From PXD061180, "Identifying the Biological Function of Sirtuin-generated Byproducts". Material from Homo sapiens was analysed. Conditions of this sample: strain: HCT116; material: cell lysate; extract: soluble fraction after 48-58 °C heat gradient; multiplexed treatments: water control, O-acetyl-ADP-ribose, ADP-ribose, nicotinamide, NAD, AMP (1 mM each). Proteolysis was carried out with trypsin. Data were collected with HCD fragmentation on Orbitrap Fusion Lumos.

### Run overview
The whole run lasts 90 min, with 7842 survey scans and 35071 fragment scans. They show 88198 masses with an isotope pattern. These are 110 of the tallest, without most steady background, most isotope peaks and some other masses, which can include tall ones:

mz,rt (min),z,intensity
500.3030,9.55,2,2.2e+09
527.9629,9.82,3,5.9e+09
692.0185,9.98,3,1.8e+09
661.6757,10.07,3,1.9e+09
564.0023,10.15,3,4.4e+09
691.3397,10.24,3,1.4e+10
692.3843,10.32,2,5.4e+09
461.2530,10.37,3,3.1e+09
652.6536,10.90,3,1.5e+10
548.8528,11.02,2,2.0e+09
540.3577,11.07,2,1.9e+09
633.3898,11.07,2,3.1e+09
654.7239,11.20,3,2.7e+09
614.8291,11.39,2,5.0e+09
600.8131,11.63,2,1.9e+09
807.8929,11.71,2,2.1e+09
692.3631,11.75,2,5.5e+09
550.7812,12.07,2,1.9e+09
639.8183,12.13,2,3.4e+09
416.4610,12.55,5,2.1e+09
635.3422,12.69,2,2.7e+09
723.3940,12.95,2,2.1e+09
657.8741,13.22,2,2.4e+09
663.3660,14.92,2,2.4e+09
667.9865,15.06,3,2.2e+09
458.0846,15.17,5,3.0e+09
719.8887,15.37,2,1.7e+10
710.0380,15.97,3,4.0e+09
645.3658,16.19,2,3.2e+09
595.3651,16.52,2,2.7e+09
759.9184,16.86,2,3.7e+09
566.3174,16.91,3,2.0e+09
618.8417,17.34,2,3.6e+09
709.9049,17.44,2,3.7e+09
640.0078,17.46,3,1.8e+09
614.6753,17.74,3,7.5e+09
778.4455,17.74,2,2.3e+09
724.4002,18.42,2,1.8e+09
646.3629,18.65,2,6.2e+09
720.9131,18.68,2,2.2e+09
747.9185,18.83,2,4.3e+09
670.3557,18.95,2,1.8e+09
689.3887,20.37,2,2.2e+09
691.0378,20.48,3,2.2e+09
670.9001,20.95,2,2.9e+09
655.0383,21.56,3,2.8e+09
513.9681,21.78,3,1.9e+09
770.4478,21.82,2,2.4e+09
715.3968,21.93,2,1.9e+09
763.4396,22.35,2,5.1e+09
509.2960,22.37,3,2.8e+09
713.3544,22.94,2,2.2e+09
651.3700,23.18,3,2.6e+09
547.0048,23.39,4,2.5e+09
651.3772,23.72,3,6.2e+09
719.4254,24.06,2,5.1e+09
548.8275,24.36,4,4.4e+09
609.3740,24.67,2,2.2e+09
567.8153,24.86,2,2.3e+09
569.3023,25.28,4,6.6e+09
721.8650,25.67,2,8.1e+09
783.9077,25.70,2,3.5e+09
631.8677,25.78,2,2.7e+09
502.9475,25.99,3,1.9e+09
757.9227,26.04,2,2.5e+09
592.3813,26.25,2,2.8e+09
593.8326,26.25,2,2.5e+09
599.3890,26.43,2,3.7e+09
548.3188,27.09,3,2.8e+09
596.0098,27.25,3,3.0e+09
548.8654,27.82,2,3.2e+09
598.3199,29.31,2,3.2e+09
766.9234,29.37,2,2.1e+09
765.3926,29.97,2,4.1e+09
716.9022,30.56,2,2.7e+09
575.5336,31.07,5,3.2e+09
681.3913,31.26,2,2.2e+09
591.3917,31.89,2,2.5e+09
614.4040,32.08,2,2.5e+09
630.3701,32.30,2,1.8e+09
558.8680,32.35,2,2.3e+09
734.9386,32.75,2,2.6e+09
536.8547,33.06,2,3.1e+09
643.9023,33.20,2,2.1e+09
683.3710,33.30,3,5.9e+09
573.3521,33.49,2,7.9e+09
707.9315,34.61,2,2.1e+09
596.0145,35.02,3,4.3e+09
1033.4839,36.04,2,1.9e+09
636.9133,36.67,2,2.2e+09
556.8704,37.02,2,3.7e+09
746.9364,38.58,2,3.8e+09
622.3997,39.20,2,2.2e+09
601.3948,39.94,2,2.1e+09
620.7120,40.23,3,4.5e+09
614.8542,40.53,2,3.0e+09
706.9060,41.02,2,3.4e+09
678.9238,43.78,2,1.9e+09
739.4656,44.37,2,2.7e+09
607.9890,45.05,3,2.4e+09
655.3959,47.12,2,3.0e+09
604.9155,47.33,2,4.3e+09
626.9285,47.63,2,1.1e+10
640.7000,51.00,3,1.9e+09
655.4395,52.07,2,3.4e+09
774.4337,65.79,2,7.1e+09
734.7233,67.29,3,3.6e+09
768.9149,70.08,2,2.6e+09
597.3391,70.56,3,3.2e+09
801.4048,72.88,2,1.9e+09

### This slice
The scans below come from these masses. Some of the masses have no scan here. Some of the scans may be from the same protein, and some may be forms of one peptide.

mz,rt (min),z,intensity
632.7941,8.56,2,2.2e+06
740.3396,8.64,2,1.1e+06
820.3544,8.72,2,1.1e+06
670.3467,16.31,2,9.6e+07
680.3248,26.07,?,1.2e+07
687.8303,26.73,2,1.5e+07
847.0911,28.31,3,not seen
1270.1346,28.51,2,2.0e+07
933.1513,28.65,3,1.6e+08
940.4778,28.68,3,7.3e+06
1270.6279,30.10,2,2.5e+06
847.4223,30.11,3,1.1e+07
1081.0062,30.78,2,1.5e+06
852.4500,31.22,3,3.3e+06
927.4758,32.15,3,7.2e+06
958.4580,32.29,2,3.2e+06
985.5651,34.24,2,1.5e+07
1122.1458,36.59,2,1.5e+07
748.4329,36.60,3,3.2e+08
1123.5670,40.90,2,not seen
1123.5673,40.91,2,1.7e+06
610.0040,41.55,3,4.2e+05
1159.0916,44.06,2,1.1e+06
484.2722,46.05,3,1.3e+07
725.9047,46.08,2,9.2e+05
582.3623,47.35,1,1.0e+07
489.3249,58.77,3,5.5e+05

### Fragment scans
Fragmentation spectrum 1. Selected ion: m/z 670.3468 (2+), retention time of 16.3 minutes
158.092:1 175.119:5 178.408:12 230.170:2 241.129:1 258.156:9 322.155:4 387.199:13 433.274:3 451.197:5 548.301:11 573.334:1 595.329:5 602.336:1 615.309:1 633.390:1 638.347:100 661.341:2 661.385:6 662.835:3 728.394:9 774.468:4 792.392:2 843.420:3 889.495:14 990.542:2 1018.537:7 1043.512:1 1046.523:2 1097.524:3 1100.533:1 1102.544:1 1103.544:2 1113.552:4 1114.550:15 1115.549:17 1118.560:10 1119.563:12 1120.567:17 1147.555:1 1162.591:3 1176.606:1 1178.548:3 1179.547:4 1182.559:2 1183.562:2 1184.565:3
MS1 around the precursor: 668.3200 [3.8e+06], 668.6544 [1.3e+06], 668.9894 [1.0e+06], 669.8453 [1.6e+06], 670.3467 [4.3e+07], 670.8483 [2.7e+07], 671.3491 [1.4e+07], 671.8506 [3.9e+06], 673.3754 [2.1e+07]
Proposed peptides:
  [+304.2071]-QDILDEM[+15.9949]R 99%
From: Protein enabled homolog (ENAH, Q8N8S7)
Assignments: 638.347 (prec-CH4SO++), 889.495 (b5), 387.199 (y3-CH4SO), 548.301 (b2), 728.394 (y6-CH4SO), 258.156 (y2-CH4SO), 1018.537 (b6), 661.385 (b3), 175.119 (y1), 451.197 (y3), 774.468 (b4), 322.155 (y2), 433.274 (b1), 843.420 (y7-CH4SO), 990.542 (a6), 792.392 (y6), 661.341 (prec-H2O++), 158.092 (y1-NH3), 633.390 (a3), 1147.555 (b7-H2O), 615.309 (y5-CH4SO)

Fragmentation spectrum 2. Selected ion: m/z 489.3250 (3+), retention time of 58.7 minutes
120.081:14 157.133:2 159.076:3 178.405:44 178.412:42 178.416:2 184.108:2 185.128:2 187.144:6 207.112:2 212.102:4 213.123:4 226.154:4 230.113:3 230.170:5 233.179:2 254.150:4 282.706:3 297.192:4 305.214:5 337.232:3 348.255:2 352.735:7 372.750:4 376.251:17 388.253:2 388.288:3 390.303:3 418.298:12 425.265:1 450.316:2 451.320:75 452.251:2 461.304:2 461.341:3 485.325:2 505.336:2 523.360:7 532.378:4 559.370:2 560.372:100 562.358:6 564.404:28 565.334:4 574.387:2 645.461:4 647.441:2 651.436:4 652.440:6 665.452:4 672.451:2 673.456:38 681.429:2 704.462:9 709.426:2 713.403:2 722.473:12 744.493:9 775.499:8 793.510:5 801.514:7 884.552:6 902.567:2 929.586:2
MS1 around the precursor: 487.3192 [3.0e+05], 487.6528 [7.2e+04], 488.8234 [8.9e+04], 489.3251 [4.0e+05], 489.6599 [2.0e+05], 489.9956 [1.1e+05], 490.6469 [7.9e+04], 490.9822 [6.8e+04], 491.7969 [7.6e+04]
Proposed peptides:
  [+304.2071]-ALAIAGTLK[+304.2071] 99%
From: Aconitate hydratase, mitochondrial (ACO2, Q99798)
Assignments: 560.372 (b3), 451.320 (y1), 673.456 (b4), 564.404 (y2), 376.251 (b1), 722.473 (y4), 744.493 (b5), 704.462 (y4-H2O), 775.499 (y5-H2O), 801.514 (b6), 352.735 (y4-H2O++), 884.552 (b7-H2O), 305.214 (cleaved tag), 793.510 (y5), 212.102 (internal AGT-H2O), 532.378 (a3), 665.452 (y3), 645.461 (a4), 282.706 (y2++), 159.076 (internal GT), 230.113 (internal AGT), 461.341 (a2), 185.128 (internal LA), 348.255 (a1), 647.441 (y3-H2O), 388.253 (y5-H2O++), 157.133 (internal LA-CO), 902.567 (b7)

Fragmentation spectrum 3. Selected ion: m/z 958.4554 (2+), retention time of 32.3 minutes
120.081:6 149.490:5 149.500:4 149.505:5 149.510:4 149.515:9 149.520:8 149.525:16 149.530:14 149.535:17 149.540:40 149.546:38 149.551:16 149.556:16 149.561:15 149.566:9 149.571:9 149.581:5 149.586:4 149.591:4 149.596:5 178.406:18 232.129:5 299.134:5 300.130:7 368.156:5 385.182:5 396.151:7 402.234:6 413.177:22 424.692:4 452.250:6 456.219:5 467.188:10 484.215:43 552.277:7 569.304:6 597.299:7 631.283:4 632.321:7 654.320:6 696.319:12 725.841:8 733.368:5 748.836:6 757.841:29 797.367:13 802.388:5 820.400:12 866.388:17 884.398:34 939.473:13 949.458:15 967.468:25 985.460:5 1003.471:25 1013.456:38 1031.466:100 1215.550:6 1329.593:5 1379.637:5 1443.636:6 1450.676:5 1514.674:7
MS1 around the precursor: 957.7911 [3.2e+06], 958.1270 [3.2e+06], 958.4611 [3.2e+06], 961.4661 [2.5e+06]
Proposed peptides:
  [+304.2071]-M[+15.9949]EDTSFPSGGNAIGVN 99%
From: Protein enabled homolog (ENAH, Q8N8S7)
Assignments: 1031.466 (b6), 484.215 (internal PSGGNA), 1013.456 (b6-H2O), 884.398 (b5), 967.468 (b6-CH4SO), 1003.471 (a6), 413.177 (internal PSGGN), 866.388 (b5-H2O), 797.367 (b4), 820.400 (b5-CH4SO), 696.319 (b3), 1514.674 (b12), 300.130 (internal GGNA), 632.321 (b3-CH4SO), 1215.550 (b8), 452.250 (b1), 1443.636 (b11), 120.081 (imm F), 402.234 (y4), 299.134 (internal PSGG), 733.368 (b4-CH4SO), 1450.676 (b12-CH4SO), 1379.637 (b11-CH4SO), 232.129 (y2), 1329.593 (b10)

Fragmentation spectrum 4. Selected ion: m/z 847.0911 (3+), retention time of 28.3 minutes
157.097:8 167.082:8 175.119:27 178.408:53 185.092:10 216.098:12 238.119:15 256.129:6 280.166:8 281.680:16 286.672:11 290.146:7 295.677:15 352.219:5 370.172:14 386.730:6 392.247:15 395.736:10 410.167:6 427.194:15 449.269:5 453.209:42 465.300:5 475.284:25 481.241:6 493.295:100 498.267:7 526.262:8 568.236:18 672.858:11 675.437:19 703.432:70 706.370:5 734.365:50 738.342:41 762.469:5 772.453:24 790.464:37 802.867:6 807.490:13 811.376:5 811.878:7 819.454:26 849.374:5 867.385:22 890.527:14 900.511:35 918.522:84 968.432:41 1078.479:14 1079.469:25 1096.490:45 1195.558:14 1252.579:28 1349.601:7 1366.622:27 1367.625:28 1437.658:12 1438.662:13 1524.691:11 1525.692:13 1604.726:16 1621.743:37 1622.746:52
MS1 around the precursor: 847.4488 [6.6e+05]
Proposed peptides:
  [+304.2071]-STPLSQPSANGVQTEGLDYDR 99%
From: Protein enabled homolog (ENAH, Q8N8S7)
Assignments: 493.295 (b2), 918.522 (b6), 703.432 (b4), 1622.746 (y15 iso1), 1096.490 (y9), 453.209 (y3), 738.342 (y6), 968.432 (y8), 1621.743 (y15), 790.464 (b5), 900.511 (b6-H2O), 1252.579 (y11), 1367.625 (y12 iso1), 1366.622 (y12), 175.119 (y1), 475.284 (b2-H2O), 1079.469 (y9-NH3), 772.453 (b5-H2O), 867.385 (y7), 675.437 (a4), 568.236 (y4), 1604.726 (y15-NH3), 392.247 (b1), 238.119 (internal PSA-H2O), 427.194 (internal PSANG), 370.172 (internal PSAN), 890.527 (a6), 1078.479 (y9-H2O), 1195.558 (y10), 1525.692 (y14 iso1), 1438.662 (y13 iso1), 1437.658 (y13), 216.098 (internal SQ), 1524.691 (y14), 185.092 (internal PS), 167.082 (internal PS-H2O), 526.262 (internal PSANGV), 157.097 (internal GV), 290.146 (y2), 811.878 (y15++ iso1), 1349.601 (y12-NH3), 256.129 (internal PSA), 802.867 (y15-NH3++), 811.376 (y15++), 465.300 (a2), 762.469 (a5), 849.374 (y7-H2O)

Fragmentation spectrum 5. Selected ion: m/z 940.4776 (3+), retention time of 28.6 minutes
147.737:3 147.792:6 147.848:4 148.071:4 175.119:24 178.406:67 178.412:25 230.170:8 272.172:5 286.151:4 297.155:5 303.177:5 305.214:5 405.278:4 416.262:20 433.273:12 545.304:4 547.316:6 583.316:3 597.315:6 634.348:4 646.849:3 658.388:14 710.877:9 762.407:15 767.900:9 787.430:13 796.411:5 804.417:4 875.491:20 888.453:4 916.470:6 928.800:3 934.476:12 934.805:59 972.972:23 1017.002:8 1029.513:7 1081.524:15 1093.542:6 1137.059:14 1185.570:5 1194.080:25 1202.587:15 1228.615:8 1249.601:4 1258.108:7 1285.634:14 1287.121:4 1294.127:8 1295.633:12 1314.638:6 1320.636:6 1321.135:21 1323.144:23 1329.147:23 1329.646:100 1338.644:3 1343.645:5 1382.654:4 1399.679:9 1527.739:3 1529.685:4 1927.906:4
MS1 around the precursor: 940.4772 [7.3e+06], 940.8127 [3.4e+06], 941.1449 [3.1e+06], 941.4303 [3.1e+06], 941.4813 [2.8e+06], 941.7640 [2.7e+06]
Proposed peptides: unidentified

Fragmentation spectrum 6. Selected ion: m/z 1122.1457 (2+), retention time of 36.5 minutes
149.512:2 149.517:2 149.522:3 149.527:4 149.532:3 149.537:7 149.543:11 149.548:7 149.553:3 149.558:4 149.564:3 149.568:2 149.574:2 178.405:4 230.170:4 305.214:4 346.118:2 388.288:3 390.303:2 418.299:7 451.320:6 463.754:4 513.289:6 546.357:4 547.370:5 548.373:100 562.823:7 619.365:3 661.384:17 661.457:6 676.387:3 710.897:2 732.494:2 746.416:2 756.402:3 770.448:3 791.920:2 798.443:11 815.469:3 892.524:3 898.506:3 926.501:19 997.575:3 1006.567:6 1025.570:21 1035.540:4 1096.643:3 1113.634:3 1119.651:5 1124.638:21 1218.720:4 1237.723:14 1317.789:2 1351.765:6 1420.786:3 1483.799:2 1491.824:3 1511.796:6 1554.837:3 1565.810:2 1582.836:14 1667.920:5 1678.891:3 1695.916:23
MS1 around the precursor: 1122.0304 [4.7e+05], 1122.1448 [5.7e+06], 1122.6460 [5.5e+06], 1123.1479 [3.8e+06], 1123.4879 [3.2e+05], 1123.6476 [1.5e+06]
Proposed peptides:
  [+304.2071]-IQDHQVVINC[+57.0215]AIPK[+304.2071] 99%
From: Protein enabled homolog (ENAH, Q8N8S7)
Assignments: 548.373 (y2), 1695.916 (b12), 1124.638 (b7), 1025.570 (b6), 926.501 (b5), 661.384 (b3), 1582.836 (b11), 1237.723 (b8), 798.443 (b4), 418.299 (b1), 562.823 (b7++), 1351.765 (b9), 661.457 (y3), 451.320 (y1), 1006.567 (y6), 1511.796 (b10), 1667.920 (a12), 1119.651 (y7), 305.214 (cleaved tag), 546.357 (b2), 1218.720 (y8), 756.402 (b10++), 1554.837 (a11), 898.506 (a5), 997.575 (a6), 892.524 (y5), 619.365 (b8++), 1113.634 (prec-NH3++), 1096.643 (a7), 770.448 (a4), 676.387 (b9++), 1678.891 (b12-NH3), 791.920 (b11++), 732.494 (y4), 390.303 (a1), 1483.799 (a10), 1565.810 (b11-NH3), 1317.789 (y9), 346.118 (internal NC[+57.0215]A)

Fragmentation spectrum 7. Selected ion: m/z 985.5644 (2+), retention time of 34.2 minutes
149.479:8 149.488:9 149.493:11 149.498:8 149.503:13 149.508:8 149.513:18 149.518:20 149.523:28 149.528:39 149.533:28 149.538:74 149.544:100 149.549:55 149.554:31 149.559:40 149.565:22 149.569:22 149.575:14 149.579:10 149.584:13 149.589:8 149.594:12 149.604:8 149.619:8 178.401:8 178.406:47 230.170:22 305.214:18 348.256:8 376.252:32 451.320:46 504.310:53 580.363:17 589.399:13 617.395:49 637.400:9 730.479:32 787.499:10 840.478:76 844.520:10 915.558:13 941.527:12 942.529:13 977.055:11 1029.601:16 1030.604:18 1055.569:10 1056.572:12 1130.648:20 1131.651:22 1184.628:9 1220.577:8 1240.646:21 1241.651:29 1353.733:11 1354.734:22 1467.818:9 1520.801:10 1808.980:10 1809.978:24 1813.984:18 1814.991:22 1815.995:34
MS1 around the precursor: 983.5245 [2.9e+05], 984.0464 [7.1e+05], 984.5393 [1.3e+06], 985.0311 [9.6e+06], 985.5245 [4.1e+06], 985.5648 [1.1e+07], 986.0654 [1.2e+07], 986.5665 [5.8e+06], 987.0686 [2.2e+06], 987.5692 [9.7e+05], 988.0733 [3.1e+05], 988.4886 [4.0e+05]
Proposed peptides:
  [+304.2071]-AQILGGANTPYEK[+304.2071] 99%
From: Ubiquitin-conjugating enzyme E2 T (UBE2T, Q9NPD8)
Assignments: 840.478 (y4), 504.310 (b2), 617.395 (b3), 451.320 (y1), 376.252 (b1), 730.479 (b4), 1241.651 (y9 iso1), 1131.651 (b9 iso1), 1240.646 (y9), 1130.648 (b9), 1030.604 (b8 iso1), 305.214 (cleaved tag), 580.363 (y2), 1029.601 (b8), 589.399 (a3), 915.558 (b7), 942.529 (y5 iso1), 941.527 (y5), 1056.572 (y6 iso1), 1353.733 (y10), 977.055 (prec-NH3++), 1055.569 (y6), 787.499 (b5), 844.520 (b6), 348.256 (a1)

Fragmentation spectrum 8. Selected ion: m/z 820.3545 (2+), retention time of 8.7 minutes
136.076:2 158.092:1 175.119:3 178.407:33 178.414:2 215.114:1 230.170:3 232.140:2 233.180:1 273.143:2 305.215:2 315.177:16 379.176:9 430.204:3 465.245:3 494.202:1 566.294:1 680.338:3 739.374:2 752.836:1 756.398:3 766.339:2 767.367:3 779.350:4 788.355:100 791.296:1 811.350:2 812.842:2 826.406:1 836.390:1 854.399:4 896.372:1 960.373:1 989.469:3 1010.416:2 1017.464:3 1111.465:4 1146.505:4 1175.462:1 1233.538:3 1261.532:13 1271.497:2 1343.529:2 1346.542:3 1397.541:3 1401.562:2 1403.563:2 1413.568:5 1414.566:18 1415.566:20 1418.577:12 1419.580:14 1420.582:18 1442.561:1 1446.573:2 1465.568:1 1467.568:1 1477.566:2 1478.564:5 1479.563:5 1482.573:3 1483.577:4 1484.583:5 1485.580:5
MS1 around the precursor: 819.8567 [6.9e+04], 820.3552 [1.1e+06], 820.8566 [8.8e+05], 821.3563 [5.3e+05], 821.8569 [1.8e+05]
Proposed peptides:
  [+304.2071]-C[+57.0215]TNSSYEDM[+15.9949]GR 99%
From: Aconitate hydratase, mitochondrial (ACO2, Q99798)
Assignments: 788.355 (prec-CH4SO++), 315.177 (y3-CH4SO), 1261.532 (b8), 379.176 (y3), 1146.505 (b7), 1111.465 (y10-CH4SO), 854.399 (b5), 465.245 (b1), 989.469 (a6), 1233.538 (a8), 1017.464 (b6), 430.204 (y4-CH4SO), 175.119 (y1), 680.338 (b3), 767.367 (b4), 232.140 (y2), 811.350 (prec-H2O++), 305.215 (cleaved tag), 136.076 (imm Y), 739.374 (a4), 1010.416 (y9-CH4SO), 158.092 (y1-NH3), 836.390 (b5-H2O), 215.114 (y2-NH3), 960.373 (y8), 1175.462 (y10), 494.202 (y4), 826.406 (a5), 896.372 (y8-CH4SO), 566.294 (b2)

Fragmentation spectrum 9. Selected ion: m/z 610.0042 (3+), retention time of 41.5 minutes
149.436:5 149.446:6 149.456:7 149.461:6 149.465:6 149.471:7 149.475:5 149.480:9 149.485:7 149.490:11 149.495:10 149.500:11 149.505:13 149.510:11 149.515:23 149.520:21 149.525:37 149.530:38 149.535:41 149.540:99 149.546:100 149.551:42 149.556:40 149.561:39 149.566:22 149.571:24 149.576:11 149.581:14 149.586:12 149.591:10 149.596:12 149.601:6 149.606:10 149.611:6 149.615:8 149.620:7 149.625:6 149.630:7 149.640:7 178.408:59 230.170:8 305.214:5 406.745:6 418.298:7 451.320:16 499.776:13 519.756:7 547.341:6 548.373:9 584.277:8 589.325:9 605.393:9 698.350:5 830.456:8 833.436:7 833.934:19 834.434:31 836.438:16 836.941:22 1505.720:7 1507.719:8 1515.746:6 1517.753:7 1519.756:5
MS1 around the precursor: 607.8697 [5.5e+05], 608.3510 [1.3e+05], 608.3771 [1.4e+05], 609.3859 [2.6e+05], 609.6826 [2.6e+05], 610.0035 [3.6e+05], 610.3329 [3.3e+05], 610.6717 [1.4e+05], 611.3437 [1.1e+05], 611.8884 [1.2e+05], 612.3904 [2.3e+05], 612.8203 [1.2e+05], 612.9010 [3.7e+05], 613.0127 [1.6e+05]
Proposed peptides:
  [+304.2071]-LEAPDADELPK[+304.2071] with a sodium ion in place of a proton (+21.982 Da); the site is not settled 40%
From: Aconitate hydratase, mitochondrial (ACO2, Q99798), if the peptide is right
Assignments: 451.320 (y1), 499.776 (y6++), 548.373 (y2), 830.456 (b5), 418.298 (b1), 547.341 (b2), 406.745 (y4++), 305.214 (cleaved tag)

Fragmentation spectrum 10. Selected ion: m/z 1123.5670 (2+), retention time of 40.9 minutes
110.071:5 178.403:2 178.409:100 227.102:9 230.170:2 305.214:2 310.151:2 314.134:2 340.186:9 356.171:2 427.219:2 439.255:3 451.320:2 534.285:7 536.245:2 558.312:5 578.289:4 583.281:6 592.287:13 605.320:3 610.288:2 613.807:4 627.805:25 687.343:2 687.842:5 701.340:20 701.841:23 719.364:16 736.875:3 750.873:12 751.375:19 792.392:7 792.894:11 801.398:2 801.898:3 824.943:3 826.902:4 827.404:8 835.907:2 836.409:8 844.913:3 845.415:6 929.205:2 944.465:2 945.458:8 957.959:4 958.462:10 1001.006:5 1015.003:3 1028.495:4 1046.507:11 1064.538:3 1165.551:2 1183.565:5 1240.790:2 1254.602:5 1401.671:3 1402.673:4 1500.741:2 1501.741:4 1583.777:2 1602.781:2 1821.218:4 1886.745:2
Proposed peptides:
  [+304.2071]-NDANPETHAFVTSPEIVT 99%
From: Aconitate hydratase, mitochondrial (ACO2, Q99798)
Assignments: 627.805 (b9++), 701.841 (b10++ iso1), 701.340 (b10++), 751.375 (b11++ iso1), 719.364 (b4), 750.873 (b11++), 792.894 (b12-H2O++ iso1), 1046.507 (b7), 340.186 (internal PEI), 945.458 (b6), 534.285 (b2), 792.392 (b12-H2O++), 845.415 (b13++ iso1), 1183.565 (b8), 110.071 (imm H), 1254.602 (b9), 558.312 (y5), 957.959 (b15++), 1028.495 (b7-H2O), 1501.741 (b11 iso1), 1402.673 (b10 iso1), 1401.671 (b10), 605.320 (b3), 439.255 (internal PEIV), 844.913 (b13++), 801.898 (b12++ iso1), 314.134 (internal SPE), 1500.741 (b11), 835.907 (b13-H2O++), 356.171 (internal HAF), 1583.777 (b12-H2O), 427.219 (internal SPEI), 305.214 (cleaved tag), 1165.551 (b8-H2O), 536.245 (internal PETHA), 310.151 (internal THA), 801.398 (b12++)

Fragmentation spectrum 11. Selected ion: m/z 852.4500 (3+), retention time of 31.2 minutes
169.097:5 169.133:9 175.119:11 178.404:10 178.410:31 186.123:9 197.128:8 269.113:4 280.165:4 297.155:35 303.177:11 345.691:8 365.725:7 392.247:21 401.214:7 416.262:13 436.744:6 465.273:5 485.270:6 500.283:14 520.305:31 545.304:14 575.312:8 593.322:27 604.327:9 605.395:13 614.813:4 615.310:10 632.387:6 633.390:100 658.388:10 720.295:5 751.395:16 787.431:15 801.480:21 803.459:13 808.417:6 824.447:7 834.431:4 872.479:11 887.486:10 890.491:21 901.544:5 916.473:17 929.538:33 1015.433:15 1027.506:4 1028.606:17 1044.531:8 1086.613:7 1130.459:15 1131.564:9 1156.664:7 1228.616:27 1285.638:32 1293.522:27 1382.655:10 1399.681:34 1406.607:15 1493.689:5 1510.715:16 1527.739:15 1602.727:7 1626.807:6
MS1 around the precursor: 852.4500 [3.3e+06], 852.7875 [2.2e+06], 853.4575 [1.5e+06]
Proposed peptides:
  [+304.2071]-SQLPAQVQNGPSQEELEIQR 99%
From: Protein enabled homolog (ENAH, Q8N8S7)
Assignments: 633.390 (b3), 297.155 (internal PAQ), 1399.681 (y12), 929.538 (b6), 1285.638 (y11), 520.305 (b2), 1228.616 (y10), 801.480 (b5), 392.247 (b1), 916.473 (y7), 1028.606 (b7), 1510.715 (y13-NH3), 1527.739 (y13), 787.431 (y6), 545.304 (y4), 416.262 (y3), 605.395 (a3), 303.177 (y2), 175.119 (y1), 658.388 (y5), 1382.655 (y12-NH3), 1131.564 (y9), 1044.531 (y8), 1156.664 (b8), 1626.807 (y14), 901.544 (a6), 169.097 (internal PA), 614.813 (y10++), 1027.506 (y8-NH3)

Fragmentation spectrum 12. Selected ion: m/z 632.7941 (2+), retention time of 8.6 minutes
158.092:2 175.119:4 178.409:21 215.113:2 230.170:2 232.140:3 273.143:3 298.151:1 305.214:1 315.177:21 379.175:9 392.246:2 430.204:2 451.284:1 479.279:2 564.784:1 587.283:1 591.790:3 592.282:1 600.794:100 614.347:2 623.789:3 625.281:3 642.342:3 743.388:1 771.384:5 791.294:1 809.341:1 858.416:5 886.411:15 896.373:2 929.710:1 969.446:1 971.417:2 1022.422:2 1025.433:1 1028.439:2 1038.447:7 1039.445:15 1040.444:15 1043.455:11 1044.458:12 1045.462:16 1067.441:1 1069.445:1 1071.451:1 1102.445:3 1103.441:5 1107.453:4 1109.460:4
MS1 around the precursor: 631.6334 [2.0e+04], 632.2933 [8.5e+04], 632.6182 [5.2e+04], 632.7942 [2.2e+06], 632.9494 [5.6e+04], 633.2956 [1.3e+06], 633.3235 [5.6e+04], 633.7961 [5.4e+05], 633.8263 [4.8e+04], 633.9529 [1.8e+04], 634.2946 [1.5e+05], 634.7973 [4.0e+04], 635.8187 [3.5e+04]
Compared with scan 8, this peptide measures about 375.12 Da lighter. The peaks in common include scan 8's y1, y2 and y3. Moved by the same mass: that scan's b4 to 392.246 (b1 here), b5 to 479.279 (b2 here), b6 to 642.342 (b3 here), b7 to 771.384 (b4 here), b8 to 886.411 (b5 here).
Proposed peptides:
  [+304.2071]-SSYEDM[+15.9949]GR 99%
From: Aconitate hydratase, mitochondrial (ACO2, Q99798)
Assignments: 600.794 (prec-CH4SO++), 315.177 (y3-CH4SO), 886.411 (b5), 379.175 (y3), 771.384 (b4), 858.416 (a5), 175.119 (y1), 642.342 (b3), 232.140 (y2), 623.789 (prec-H2O++), 158.092 (y1-NH3), 392.246 (b1), 430.204 (y4-CH4SO), 614.347 (a3), 479.279 (b2), 215.113 (y2-NH3), 743.388 (a4), 809.341 (y7-CH4SO), 969.446 (b6-CH4SO), 305.214 (cleaved tag), 451.284 (a2)

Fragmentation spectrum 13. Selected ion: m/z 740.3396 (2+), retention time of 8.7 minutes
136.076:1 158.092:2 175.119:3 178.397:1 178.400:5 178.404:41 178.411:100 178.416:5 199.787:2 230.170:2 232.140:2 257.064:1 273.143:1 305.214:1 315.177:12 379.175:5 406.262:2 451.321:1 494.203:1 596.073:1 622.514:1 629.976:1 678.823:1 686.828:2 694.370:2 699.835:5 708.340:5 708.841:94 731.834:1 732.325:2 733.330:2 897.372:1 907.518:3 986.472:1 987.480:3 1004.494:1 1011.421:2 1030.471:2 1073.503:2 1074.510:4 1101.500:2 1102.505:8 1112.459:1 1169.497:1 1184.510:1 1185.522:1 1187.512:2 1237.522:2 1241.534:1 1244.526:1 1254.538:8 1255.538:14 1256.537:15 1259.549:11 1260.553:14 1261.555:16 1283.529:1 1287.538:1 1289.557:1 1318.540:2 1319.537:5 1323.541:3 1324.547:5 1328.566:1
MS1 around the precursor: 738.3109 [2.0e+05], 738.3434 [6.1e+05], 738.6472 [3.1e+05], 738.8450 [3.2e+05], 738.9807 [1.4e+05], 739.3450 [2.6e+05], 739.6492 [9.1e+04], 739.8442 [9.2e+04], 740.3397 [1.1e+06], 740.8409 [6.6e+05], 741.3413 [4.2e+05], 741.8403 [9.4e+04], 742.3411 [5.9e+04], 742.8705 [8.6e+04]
Relative to scan 8, this peptide measures about 160.03 Da lighter. The peaks in common include scan 8's y1, y2, y3 and y4. Shifted by that mass: that scan's b2 to 406.262 (b1 here), b5 to 694.370 (b4 here), b7 to 986.472 (b6 here), b8 to 1101.500 (b7 here).
Proposed peptides:
  [+304.2071]-TNSSYEDM[+15.9949]GR 85%
From: Aconitate hydratase, mitochondrial (ACO2, Q99798)
Assignments: 315.177 (y3-CH4SO), 379.175 (y3), 708.340 (prec-CH4SO++), 175.119 (y1), 158.092 (y1-NH3), 406.262 (b1), 1101.500 (b7), 232.140 (y2), 694.370 (b4), 1073.503 (a7), 305.214 (cleaved tag), 1287.538 (b9-H2O), 986.472 (b6), 136.076 (imm Y), 494.203 (y4)

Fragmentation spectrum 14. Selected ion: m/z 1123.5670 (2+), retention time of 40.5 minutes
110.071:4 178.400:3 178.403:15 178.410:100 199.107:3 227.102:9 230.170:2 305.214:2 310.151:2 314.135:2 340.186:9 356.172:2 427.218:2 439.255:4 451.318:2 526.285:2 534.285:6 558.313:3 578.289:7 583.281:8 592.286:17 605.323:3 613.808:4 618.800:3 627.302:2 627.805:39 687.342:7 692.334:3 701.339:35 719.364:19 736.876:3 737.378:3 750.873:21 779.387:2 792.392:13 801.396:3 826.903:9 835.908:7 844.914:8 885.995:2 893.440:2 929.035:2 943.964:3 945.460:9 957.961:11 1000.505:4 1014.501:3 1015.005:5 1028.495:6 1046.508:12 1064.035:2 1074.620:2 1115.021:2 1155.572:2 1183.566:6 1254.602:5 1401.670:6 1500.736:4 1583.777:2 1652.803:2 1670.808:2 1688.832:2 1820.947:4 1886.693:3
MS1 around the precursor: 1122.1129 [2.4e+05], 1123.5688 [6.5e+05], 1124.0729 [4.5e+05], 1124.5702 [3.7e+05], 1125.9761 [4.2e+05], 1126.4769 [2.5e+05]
Same precursor as scan 10 and at about the same time. The peaks in common include scan 10's b10, b10++, b11, b11++, b12++, b13++, b15++ and y5.
Proposed peptides:
  [+304.2071]-NDANPETHAFVTSPEIVT 99%
From: Aconitate hydratase, mitochondrial (ACO2, Q99798)
Assignments: 627.805 (b9++), 701.339 (b10++), 750.873 (b11++), 719.364 (b4), 792.392 (b12-H2O++), 1046.508 (b7), 957.961 (b15++), 340.186 (internal PEI), 945.460 (b6), 227.102 (internal PE), 844.914 (b13++), 835.908 (b13-H2O++), 1401.670 (b10), 534.285 (b2), 1183.566 (b8), 1028.495 (b7-H2O), 1254.602 (b9), 1015.005 (b16++ iso1), 110.071 (imm H), 439.255 (internal PEIV), 1500.736 (b11), 558.313 (y5), 801.396 (b12++), 692.334 (b10-H2O++), 605.323 (b3), 1014.501 (b16++), 199.107 (internal PE-CO), 618.800 (b9-H2O++), 1155.572 (a8), 305.214 (cleaved tag), 427.218 (internal SPEI), 310.151 (internal THA), 314.135 (internal SPE), 1583.777 (b12-H2O), 893.440 (b14++), 356.172 (internal HAF), 1064.035 (b17++), 1688.832 (b13), 1670.808 (b13-H2O)

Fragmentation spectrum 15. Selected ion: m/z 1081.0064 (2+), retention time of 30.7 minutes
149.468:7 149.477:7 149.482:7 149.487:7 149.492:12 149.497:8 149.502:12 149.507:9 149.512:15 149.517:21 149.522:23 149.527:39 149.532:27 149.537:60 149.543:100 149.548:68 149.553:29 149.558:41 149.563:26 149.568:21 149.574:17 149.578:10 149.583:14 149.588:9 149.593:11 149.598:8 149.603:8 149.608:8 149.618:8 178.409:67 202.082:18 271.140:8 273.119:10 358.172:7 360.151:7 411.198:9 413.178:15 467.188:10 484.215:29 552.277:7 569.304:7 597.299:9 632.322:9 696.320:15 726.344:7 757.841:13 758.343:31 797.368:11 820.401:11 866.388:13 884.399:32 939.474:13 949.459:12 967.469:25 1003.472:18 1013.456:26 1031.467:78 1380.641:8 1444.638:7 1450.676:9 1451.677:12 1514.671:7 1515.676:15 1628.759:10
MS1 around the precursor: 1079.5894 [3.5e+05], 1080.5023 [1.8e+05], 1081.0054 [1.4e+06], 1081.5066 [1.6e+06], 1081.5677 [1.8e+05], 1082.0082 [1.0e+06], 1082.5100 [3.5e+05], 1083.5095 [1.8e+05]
Against scan 3, this peptide measures about 245.10 Da heavier. Recurring here: that scan's b3, b4, b5, b6 and b12.
Proposed peptides:
  [+304.2071]-M[+15.9949]EDTSFPSGGNAIGVNSAS 90%
From: Protein enabled homolog (ENAH, Q8N8S7)
Assignments: 1031.467 (b6), 884.399 (b5), 1013.456 (b6-H2O), 967.469 (b6-CH4SO), 1003.472 (a6), 696.320 (b3), 866.388 (b5-H2O), 1451.677 (b12-CH4SO iso1), 820.401 (b5-CH4SO), 797.368 (b4), 632.322 (b3-CH4SO), 1450.676 (b12-CH4SO), 1514.671 (b12), 360.151 (y4-H2O)

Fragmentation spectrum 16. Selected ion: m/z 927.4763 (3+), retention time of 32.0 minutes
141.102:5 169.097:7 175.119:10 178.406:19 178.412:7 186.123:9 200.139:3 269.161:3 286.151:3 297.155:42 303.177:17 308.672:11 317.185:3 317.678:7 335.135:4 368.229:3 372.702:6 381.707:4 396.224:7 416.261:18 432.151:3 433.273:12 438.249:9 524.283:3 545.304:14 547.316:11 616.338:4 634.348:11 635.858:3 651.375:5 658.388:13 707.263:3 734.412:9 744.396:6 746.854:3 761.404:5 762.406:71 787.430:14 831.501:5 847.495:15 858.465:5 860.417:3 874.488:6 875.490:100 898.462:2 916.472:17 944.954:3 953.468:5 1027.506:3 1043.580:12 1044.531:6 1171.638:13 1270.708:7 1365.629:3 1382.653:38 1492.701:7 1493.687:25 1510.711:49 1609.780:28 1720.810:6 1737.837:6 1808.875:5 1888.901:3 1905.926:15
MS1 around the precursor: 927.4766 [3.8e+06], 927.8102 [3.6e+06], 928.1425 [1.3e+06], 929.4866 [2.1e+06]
Relative to scan 11, the neutral mass is about 225.08 Da heavier. Recurring here: that scan's y1, y2, y3, y4, y5, y6, y7 and y8. Shifted by that mass: scan 11's y11 to 1510.711 (y13 here).
Proposed peptides:
  [+304.2071]-QNSQLPAQVQN[-17.0265]GPSQEELEIQR 70%
From: Protein enabled homolog (ENAH, Q8N8S7), if the peptide is right
Assignments: 875.490 (b5), 762.406 (b4), 1510.711 (y13), 297.155 (internal PAQ), 1382.653 (y12), 1609.780 (y14), 1493.687 (y13-NH3), 416.261 (y3), 916.472 (y7), 303.177 (y2), 1905.926 (y17), 847.495 (a5), 545.304 (y4), 787.430 (y6), 658.388 (y5), 1171.638 (b8), 433.273 (b1), 1043.580 (b7), 634.348 (b3), 547.316 (b2), 175.119 (y1), 734.412 (a4), 1492.701 (y13-H2O), 396.224 (internal PAQV), 169.097 (internal PA), 1270.708 (b9), 744.396 (b4-H2O), 1737.837 (y15), 1044.531 (y8), 1720.810 (y15-NH3), 953.468 (y17++), 858.465 (b5-NH3), 141.102 (internal PA-CO), 1808.875 (y16), 616.338 (b3-H2O), 524.283 (internal PAQVQ), 860.417 (y15-H2O++), 286.151 (y2-NH3), 1888.901 (y17-NH3), 944.954 (y17-NH3++), 1027.506 (y8-NH3), 746.854 (y13-H2O++), 1365.629 (y12-NH3), 898.462 (y7-H2O)

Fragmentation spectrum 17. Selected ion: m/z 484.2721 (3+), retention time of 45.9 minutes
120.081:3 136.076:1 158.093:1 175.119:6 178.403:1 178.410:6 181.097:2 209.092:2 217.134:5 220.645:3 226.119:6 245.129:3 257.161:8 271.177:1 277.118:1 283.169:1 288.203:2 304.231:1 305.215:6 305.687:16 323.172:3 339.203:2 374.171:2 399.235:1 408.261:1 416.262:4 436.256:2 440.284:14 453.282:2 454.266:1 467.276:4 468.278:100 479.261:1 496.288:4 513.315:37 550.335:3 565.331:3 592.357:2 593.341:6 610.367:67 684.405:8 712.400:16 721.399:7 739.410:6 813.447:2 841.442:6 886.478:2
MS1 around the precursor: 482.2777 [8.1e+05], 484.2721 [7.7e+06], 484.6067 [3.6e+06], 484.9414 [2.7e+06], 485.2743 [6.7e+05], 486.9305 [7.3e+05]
Proposed peptides:
  [+304.2071]-YPFEPPQIR 99%
From: Ubiquitin-conjugating enzyme E2 T (UBE2T, Q9NPD8)
Assignments: 468.278 (b1), 610.367 (y5), 513.315 (y4), 712.400 (b3), 305.687 (y5++), 440.284 (a1), 684.405 (a3), 257.161 (y4++), 721.399 (y6-H2O), 739.410 (y6), 593.341 (y5-NH3), 305.215 (cleaved tag), 175.119 (y1), 226.119 (internal PQ), 841.442 (b4), 217.134 (internal PF-CO), 416.262 (y3), 496.288 (y4-NH3), 245.129 (internal PF), 565.331 (b2), 323.172 (internal PPQ), 120.081 (imm F), 374.171 (internal PFE), 288.203 (y2), 436.256 (internal PPQI), 886.478 (y7), 339.203 (internal PQI), 813.447 (a4), 136.076 (imm Y), 277.118 (internal FE), 399.235 (y3-NH3), 271.177 (y2-NH3), 158.093 (y1-NH3)

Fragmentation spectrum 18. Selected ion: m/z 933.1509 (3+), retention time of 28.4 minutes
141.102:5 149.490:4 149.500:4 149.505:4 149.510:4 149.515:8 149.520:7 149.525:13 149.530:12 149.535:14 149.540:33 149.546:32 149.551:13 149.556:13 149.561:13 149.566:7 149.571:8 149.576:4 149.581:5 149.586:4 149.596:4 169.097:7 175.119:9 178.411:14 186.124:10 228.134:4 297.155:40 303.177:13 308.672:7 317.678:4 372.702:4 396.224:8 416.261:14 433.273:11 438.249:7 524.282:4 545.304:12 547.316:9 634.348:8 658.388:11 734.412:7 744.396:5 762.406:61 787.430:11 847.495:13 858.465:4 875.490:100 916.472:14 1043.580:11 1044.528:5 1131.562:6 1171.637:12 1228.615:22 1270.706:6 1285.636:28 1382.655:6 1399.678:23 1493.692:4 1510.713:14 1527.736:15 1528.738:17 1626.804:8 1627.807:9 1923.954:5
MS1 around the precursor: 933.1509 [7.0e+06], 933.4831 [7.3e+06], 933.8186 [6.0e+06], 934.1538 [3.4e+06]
Compared with scan 11, the neutral mass is about 242.10 Da heavier. Recurring here: that scan's y7, y8, y9, y10, y11, y12, y13 and y14. Moved by the same mass: that scan's b1 to 634.348 (b3 here), b2 to 762.406 (b4 here), b3 to 875.490 (b5 here), b5 to 1043.580 (b7 here), b6 to 1171.637 (b8 here).
Proposed peptides:
  [+304.2071]-QNSQLPAQVQNGPSQEELEIQR 99%
From: Protein enabled homolog (ENAH, Q8N8S7)
Assignments: 875.490 (b5), 762.406 (b4), 297.155 (internal PAQ), 1285.636 (y11), 1399.678 (y12), 1228.615 (y10), 1528.738 (y13 iso1), 1527.736 (y13), 916.472 (y7), 416.261 (y3), 1510.713 (y13-NH3), 303.177 (y2), 847.495 (a5), 545.304 (y4), 1171.637 (b8), 433.273 (b1), 1043.580 (b7), 787.430 (y6), 658.388 (y5), 175.119 (y1), 547.316 (b2), 1627.807 (y14 iso1), 634.348 (b3), 396.224 (internal PAQV), 1626.804 (y14), 169.097 (internal PA), 734.412 (a4), 1270.706 (b9), 1382.655 (y12-NH3), 1131.562 (y9), 1044.528 (y8), 744.396 (b4-H2O), 141.102 (internal PA-CO), 524.282 (internal PAQVQ), 858.465 (b5-NH3), 228.134 (internal QV)

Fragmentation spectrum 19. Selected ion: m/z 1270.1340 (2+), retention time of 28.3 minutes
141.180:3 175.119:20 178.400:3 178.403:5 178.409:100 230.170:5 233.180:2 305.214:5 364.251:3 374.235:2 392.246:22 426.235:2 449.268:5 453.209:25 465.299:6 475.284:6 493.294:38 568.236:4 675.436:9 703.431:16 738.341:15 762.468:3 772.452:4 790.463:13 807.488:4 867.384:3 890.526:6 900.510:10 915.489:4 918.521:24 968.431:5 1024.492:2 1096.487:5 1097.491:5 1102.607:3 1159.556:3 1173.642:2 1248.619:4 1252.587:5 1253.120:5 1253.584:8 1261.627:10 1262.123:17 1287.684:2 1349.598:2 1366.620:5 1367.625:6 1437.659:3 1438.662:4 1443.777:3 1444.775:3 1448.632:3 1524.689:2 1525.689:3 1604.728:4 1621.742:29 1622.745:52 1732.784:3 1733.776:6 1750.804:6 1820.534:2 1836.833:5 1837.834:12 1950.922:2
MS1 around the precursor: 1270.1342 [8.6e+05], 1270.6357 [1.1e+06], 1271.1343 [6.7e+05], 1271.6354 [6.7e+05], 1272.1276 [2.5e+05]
Same neutral mass as scan 4, in a different charge state and at about the same time. The peaks in common include scan 4's y7, y8, y9, y11, y12, y13, y14 and y15.
Proposed peptides:
  [+304.2071]-STPLSQPSANGVQTEGLDYDR 99%
From: Protein enabled homolog (ENAH, Q8N8S7)
Assignments: 1622.745 (y15 iso1), 493.294 (b2), 1621.742 (y15), 453.209 (y3), 918.521 (b6), 392.246 (b1), 175.119 (y1), 1262.123 (prec-NH3++ iso1), 703.431 (b4), 738.341 (y6), 790.463 (b5), 900.510 (b6-H2O), 1261.627 (prec-NH3++), 675.436 (a4), 1253.584 (y11 iso1), 1733.776 (y16-NH3 iso1), 475.284 (b2-H2O), 890.526 (a6), 465.299 (a2), 1367.625 (y12 iso1), 1252.587 (y11), 1836.833 (y17), 305.214 (cleaved tag), 968.431 (y8), 1366.620 (y12), 1097.491 (y9 iso1), 1096.487 (y9), 772.452 (b5-H2O), 1604.728 (y15-NH3), 1438.662 (y13 iso1), 568.236 (y4), 867.384 (y7), 1732.784 (y16-NH3), 364.251 (a1), 1525.689 (y14 iso1), 1102.607 (b8), 762.468 (a5), 1444.775 (b12 iso1), 1437.659 (y13), 1443.777 (b12), 1173.642 (b9), 1524.689 (y14), 1349.598 (y12-NH3), 1287.684 (b10), 426.235 (internal PLSQ)

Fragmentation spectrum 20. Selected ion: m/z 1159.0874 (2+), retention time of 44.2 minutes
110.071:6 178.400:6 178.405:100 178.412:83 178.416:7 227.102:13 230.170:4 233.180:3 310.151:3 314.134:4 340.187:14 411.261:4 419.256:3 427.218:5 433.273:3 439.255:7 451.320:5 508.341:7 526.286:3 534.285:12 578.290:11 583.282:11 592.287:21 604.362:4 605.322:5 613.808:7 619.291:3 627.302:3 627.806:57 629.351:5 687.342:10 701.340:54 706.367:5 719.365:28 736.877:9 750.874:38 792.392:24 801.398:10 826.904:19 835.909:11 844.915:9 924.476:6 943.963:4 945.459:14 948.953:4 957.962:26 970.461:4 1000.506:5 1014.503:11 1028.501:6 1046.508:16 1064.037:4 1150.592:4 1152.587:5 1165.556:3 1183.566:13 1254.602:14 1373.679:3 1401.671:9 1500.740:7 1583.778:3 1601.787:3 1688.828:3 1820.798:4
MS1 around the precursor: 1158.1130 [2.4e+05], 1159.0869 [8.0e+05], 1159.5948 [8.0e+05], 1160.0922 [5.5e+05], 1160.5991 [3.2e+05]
Against scan 10, this peptide measures about 71.04 Da heavier. The peaks in common include that scan's b9++, b10, b10++, b11, b11++, b12++, b13++ and b15++. Moved by the same mass: that scan's y5 to 629.351 (y6 here).
Proposed peptides:
  [+304.2071]-NDANPETHAFVTSPEIVTA 99%
From: Aconitate hydratase, mitochondrial (ACO2, Q99798)
Assignments: 627.806 (b9++), 701.340 (b10++), 750.874 (b11++), 719.365 (b4), 957.962 (b15++), 792.392 (b12-H2O++), 1046.508 (b7), 1254.602 (b9), 340.187 (internal PEI), 945.459 (b6), 1183.566 (b8), 227.102 (internal PE), 534.285 (b2), 1014.503 (b16++), 835.909 (b13-H2O++), 801.398 (b12++), 844.915 (b13++), 1401.671 (b10), 439.255 (internal PEIV), 1500.740 (b11), 110.071 (imm H), 1028.501 (b7-H2O), 605.322 (b3), 427.218 (internal SPEI), 629.351 (y6), 314.134 (internal SPE), 948.953 (b15-H2O++), 1064.037 (b17++), 1165.556 (b8-H2O), 419.256 (b1), 619.291 (b9-NH3++), 1688.828 (b13), 1583.778 (b12-H2O), 1601.787 (b12), 1373.679 (a10), 310.151 (internal THA)

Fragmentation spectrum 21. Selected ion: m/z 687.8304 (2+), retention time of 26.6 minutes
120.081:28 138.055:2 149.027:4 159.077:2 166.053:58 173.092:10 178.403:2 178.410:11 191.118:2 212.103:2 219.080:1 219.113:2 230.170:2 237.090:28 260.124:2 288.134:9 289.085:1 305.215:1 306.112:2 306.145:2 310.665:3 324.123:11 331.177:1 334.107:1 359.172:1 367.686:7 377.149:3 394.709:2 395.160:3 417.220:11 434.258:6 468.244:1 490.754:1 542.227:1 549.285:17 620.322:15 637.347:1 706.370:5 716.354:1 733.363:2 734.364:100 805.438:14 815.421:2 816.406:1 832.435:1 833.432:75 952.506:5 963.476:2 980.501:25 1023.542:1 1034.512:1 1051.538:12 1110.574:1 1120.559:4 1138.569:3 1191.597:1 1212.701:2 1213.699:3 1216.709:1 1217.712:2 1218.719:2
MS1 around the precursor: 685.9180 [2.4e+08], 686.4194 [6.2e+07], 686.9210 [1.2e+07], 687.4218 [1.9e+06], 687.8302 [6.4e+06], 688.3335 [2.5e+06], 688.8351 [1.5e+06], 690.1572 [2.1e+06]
Proposed peptides:
  [+304.2071]-EDANVFASAM[+15.9949] 99%
From: Protein enabled homolog (ENAH, Q8N8S7)
Assignments: 734.364 (b4), 833.432 (b5), 166.053 (y1), 237.090 (y2), 120.081 (imm F), 980.501 (b6), 549.285 (b2), 620.322 (b3), 805.438 (a5), 1051.538 (b7), 324.123 (y3), 173.092 (y2-CH4SO), 288.134 (internal FAS-H2O), 434.258 (b1), 952.506 (a6), 706.370 (a4), 1120.559 (b8-H2O), 395.160 (y4), 377.149 (y4-H2O), 1138.569 (b8), 159.077 (internal AS), 219.113 (internal FA), 260.124 (y3-CH4SO), 306.145 (internal FAS), 815.421 (b5-H2O), 191.118 (internal FA-CO), 306.112 (y3-H2O), 963.476 (b6-NH3), 305.215 (cleaved tag), 1023.542 (a7), 816.406 (b5-NH3), 1110.574 (a8), 1034.512 (b7-NH3), 716.354 (b4-H2O), 219.080 (y2-H2O), 1191.597 (b9-H2O), 542.227 (y5)

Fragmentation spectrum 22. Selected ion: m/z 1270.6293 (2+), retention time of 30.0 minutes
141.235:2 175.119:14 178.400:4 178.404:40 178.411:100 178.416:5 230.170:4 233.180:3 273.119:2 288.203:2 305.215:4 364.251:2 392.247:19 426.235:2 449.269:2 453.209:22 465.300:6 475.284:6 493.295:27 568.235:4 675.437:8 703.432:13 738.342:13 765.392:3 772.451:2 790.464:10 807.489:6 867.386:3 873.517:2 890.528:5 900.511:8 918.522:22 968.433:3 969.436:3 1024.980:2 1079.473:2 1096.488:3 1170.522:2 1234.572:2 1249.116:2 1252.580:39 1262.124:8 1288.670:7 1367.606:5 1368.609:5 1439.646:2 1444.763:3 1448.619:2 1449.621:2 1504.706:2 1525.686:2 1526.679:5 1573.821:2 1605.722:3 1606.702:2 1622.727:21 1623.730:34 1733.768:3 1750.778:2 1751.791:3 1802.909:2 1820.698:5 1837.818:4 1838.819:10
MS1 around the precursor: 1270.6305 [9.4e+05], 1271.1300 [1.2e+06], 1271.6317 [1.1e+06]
Compared with scan 19, this peptide measures about 0.99 Da heavier. The peaks in common include that scan's y1, y3, y4, y6, y7, y8, y9 and y11. Moved by the same mass: scan 19's b10 to 1288.670, b12 to 1444.763, y12 to 1367.606, y14 to 1525.686, y15 to 1622.727.
Proposed peptides:
  [+304.2071]-STPLSQPSAN[+0.9840]GVQTEGLDYDR 99%
From: Protein enabled homolog (ENAH, Q8N8S7)
Assignments: 1252.580 (y11), 1623.730 (y15 iso1), 493.295 (b2), 453.209 (y3), 918.522 (b6), 1622.727 (y15), 392.247 (b1), 175.119 (y1), 738.342 (y6), 703.432 (b4), 790.464 (b5), 900.511 (b6-H2O), 675.437 (a4), 1288.670 (b10), 475.284 (b2-H2O), 465.300 (a2), 890.528 (a6), 1368.609 (y12 iso1), 1367.606 (y12), 1837.818 (y17), 568.235 (y4), 305.215 (cleaved tag), 1096.488 (y9), 867.386 (y7), 969.436 (y8 iso1), 968.433 (y8), 1751.791 (y16 iso1), 1733.768 (y16-NH3), 1444.763 (b12), 273.119 (y2-NH3), 1525.686 (y14), 1234.572 (y11-H2O), 1750.778 (y16), 1802.909 (b15), 1079.473 (y9-NH3), 364.251 (a1), 772.451 (b5-H2O), 426.235 (internal PLSQ)

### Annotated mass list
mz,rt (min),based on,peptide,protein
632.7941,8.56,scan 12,[+304.2071]-SSYEDM[+15.9949]GR,ACO2
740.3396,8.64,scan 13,[+304.2071]-TNSSYEDM[+15.9949]GR,ACO2
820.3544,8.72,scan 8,[+304.2071]-C[+57.0215]TNSSYEDM[+15.9949]GR,ACO2
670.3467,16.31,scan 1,[+304.2071]-QDILDEM[+15.9949]R,ENAH
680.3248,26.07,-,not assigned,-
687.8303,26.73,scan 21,[+304.2071]-EDANVFASAM[+15.9949],ENAH
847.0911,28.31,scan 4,[+304.2071]-STPLSQPSANGVQTEGLDYDR,ENAH
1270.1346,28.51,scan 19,[+304.2071]-STPLSQPSANGVQTEGLDYDR,ENAH
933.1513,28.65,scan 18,[+304.2071]-QNSQLPAQVQNGPSQEELEIQR,ENAH
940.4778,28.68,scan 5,not assigned,-
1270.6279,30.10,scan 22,[+304.2071]-STPLSQPSAN[+0.9840]GVQTEGLDYDR,ENAH
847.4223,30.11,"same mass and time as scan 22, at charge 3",[+304.2071]-STPLSQPSAN[+0.9840]GVQTEGLDYDR,ENAH
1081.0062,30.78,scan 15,[+304.2071]-M[+15.9949]EDTSFPSGGNAIGVNSAS,ENAH
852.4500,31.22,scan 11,[+304.2071]-SQLPAQVQNGPSQEELEIQR,ENAH
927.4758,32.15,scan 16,[+304.2071]-QNSQLPAQVQN[-17.0265]GPSQEELEIQR (uncertain),"ENAH, if the peptide is right"
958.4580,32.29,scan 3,[+304.2071]-M[+15.9949]EDTSFPSGGNAIGVN,ENAH
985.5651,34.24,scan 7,[+304.2071]-AQILGGANTPYEK[+304.2071],UBE2T
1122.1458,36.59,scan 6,[+304.2071]-IQDHQVVINC[+57.0215]AIPK[+304.2071],ENAH
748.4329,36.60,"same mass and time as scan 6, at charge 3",[+304.2071]-IQDHQVVINC[+57.0215]AIPK[+304.2071],ENAH
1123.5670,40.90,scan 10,[+304.2071]-NDANPETHAFVTSPEIVT,ACO2
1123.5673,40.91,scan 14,[+304.2071]-NDANPETHAFVTSPEIVT,ACO2
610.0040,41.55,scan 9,"[+304.2071]-LEAPDADELPK[+304.2071] plus a sodium ion in place of a proton (+21.982 Da), site not determined (only a guess)","ACO2, if the peptide is right"
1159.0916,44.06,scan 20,[+304.2071]-NDANPETHAFVTSPEIVTA,ACO2
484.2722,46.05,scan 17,[+304.2071]-YPFEPPQIR,UBE2T
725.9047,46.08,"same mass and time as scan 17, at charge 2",[+304.2071]-YPFEPPQIR,UBE2T
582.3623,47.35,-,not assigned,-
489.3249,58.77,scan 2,[+304.2071]-ALAIAGTLK[+304.2071],ACO2

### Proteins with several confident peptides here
- Scans 1, 3, 4, 6, 11, 15, 18, 19, 21 and 22: 8 peptides of Protein enabled homolog (ENAH, Q8N8S7). These scans cover residues 53-66, 95-104, 123-144, 407-425, 537-557 and 560-567 of its 591 residues. Scan 16 may belong here too.
- Scans 2, 8, 10, 12, 13, 14 and 20: 6 peptides of Aconitate hydratase, mitochondrial (ACO2, Q99798). These scans cover residues 385-395 and 480-506 of its 780 residues. Scan 9 may belong here too.
- Scans 7 and 17: 2 peptides of Ubiquitin-conjugating enzyme E2 T (UBE2T, Q9NPD8). These scans cover residues 36-48 and 61-69 of its 197 residues.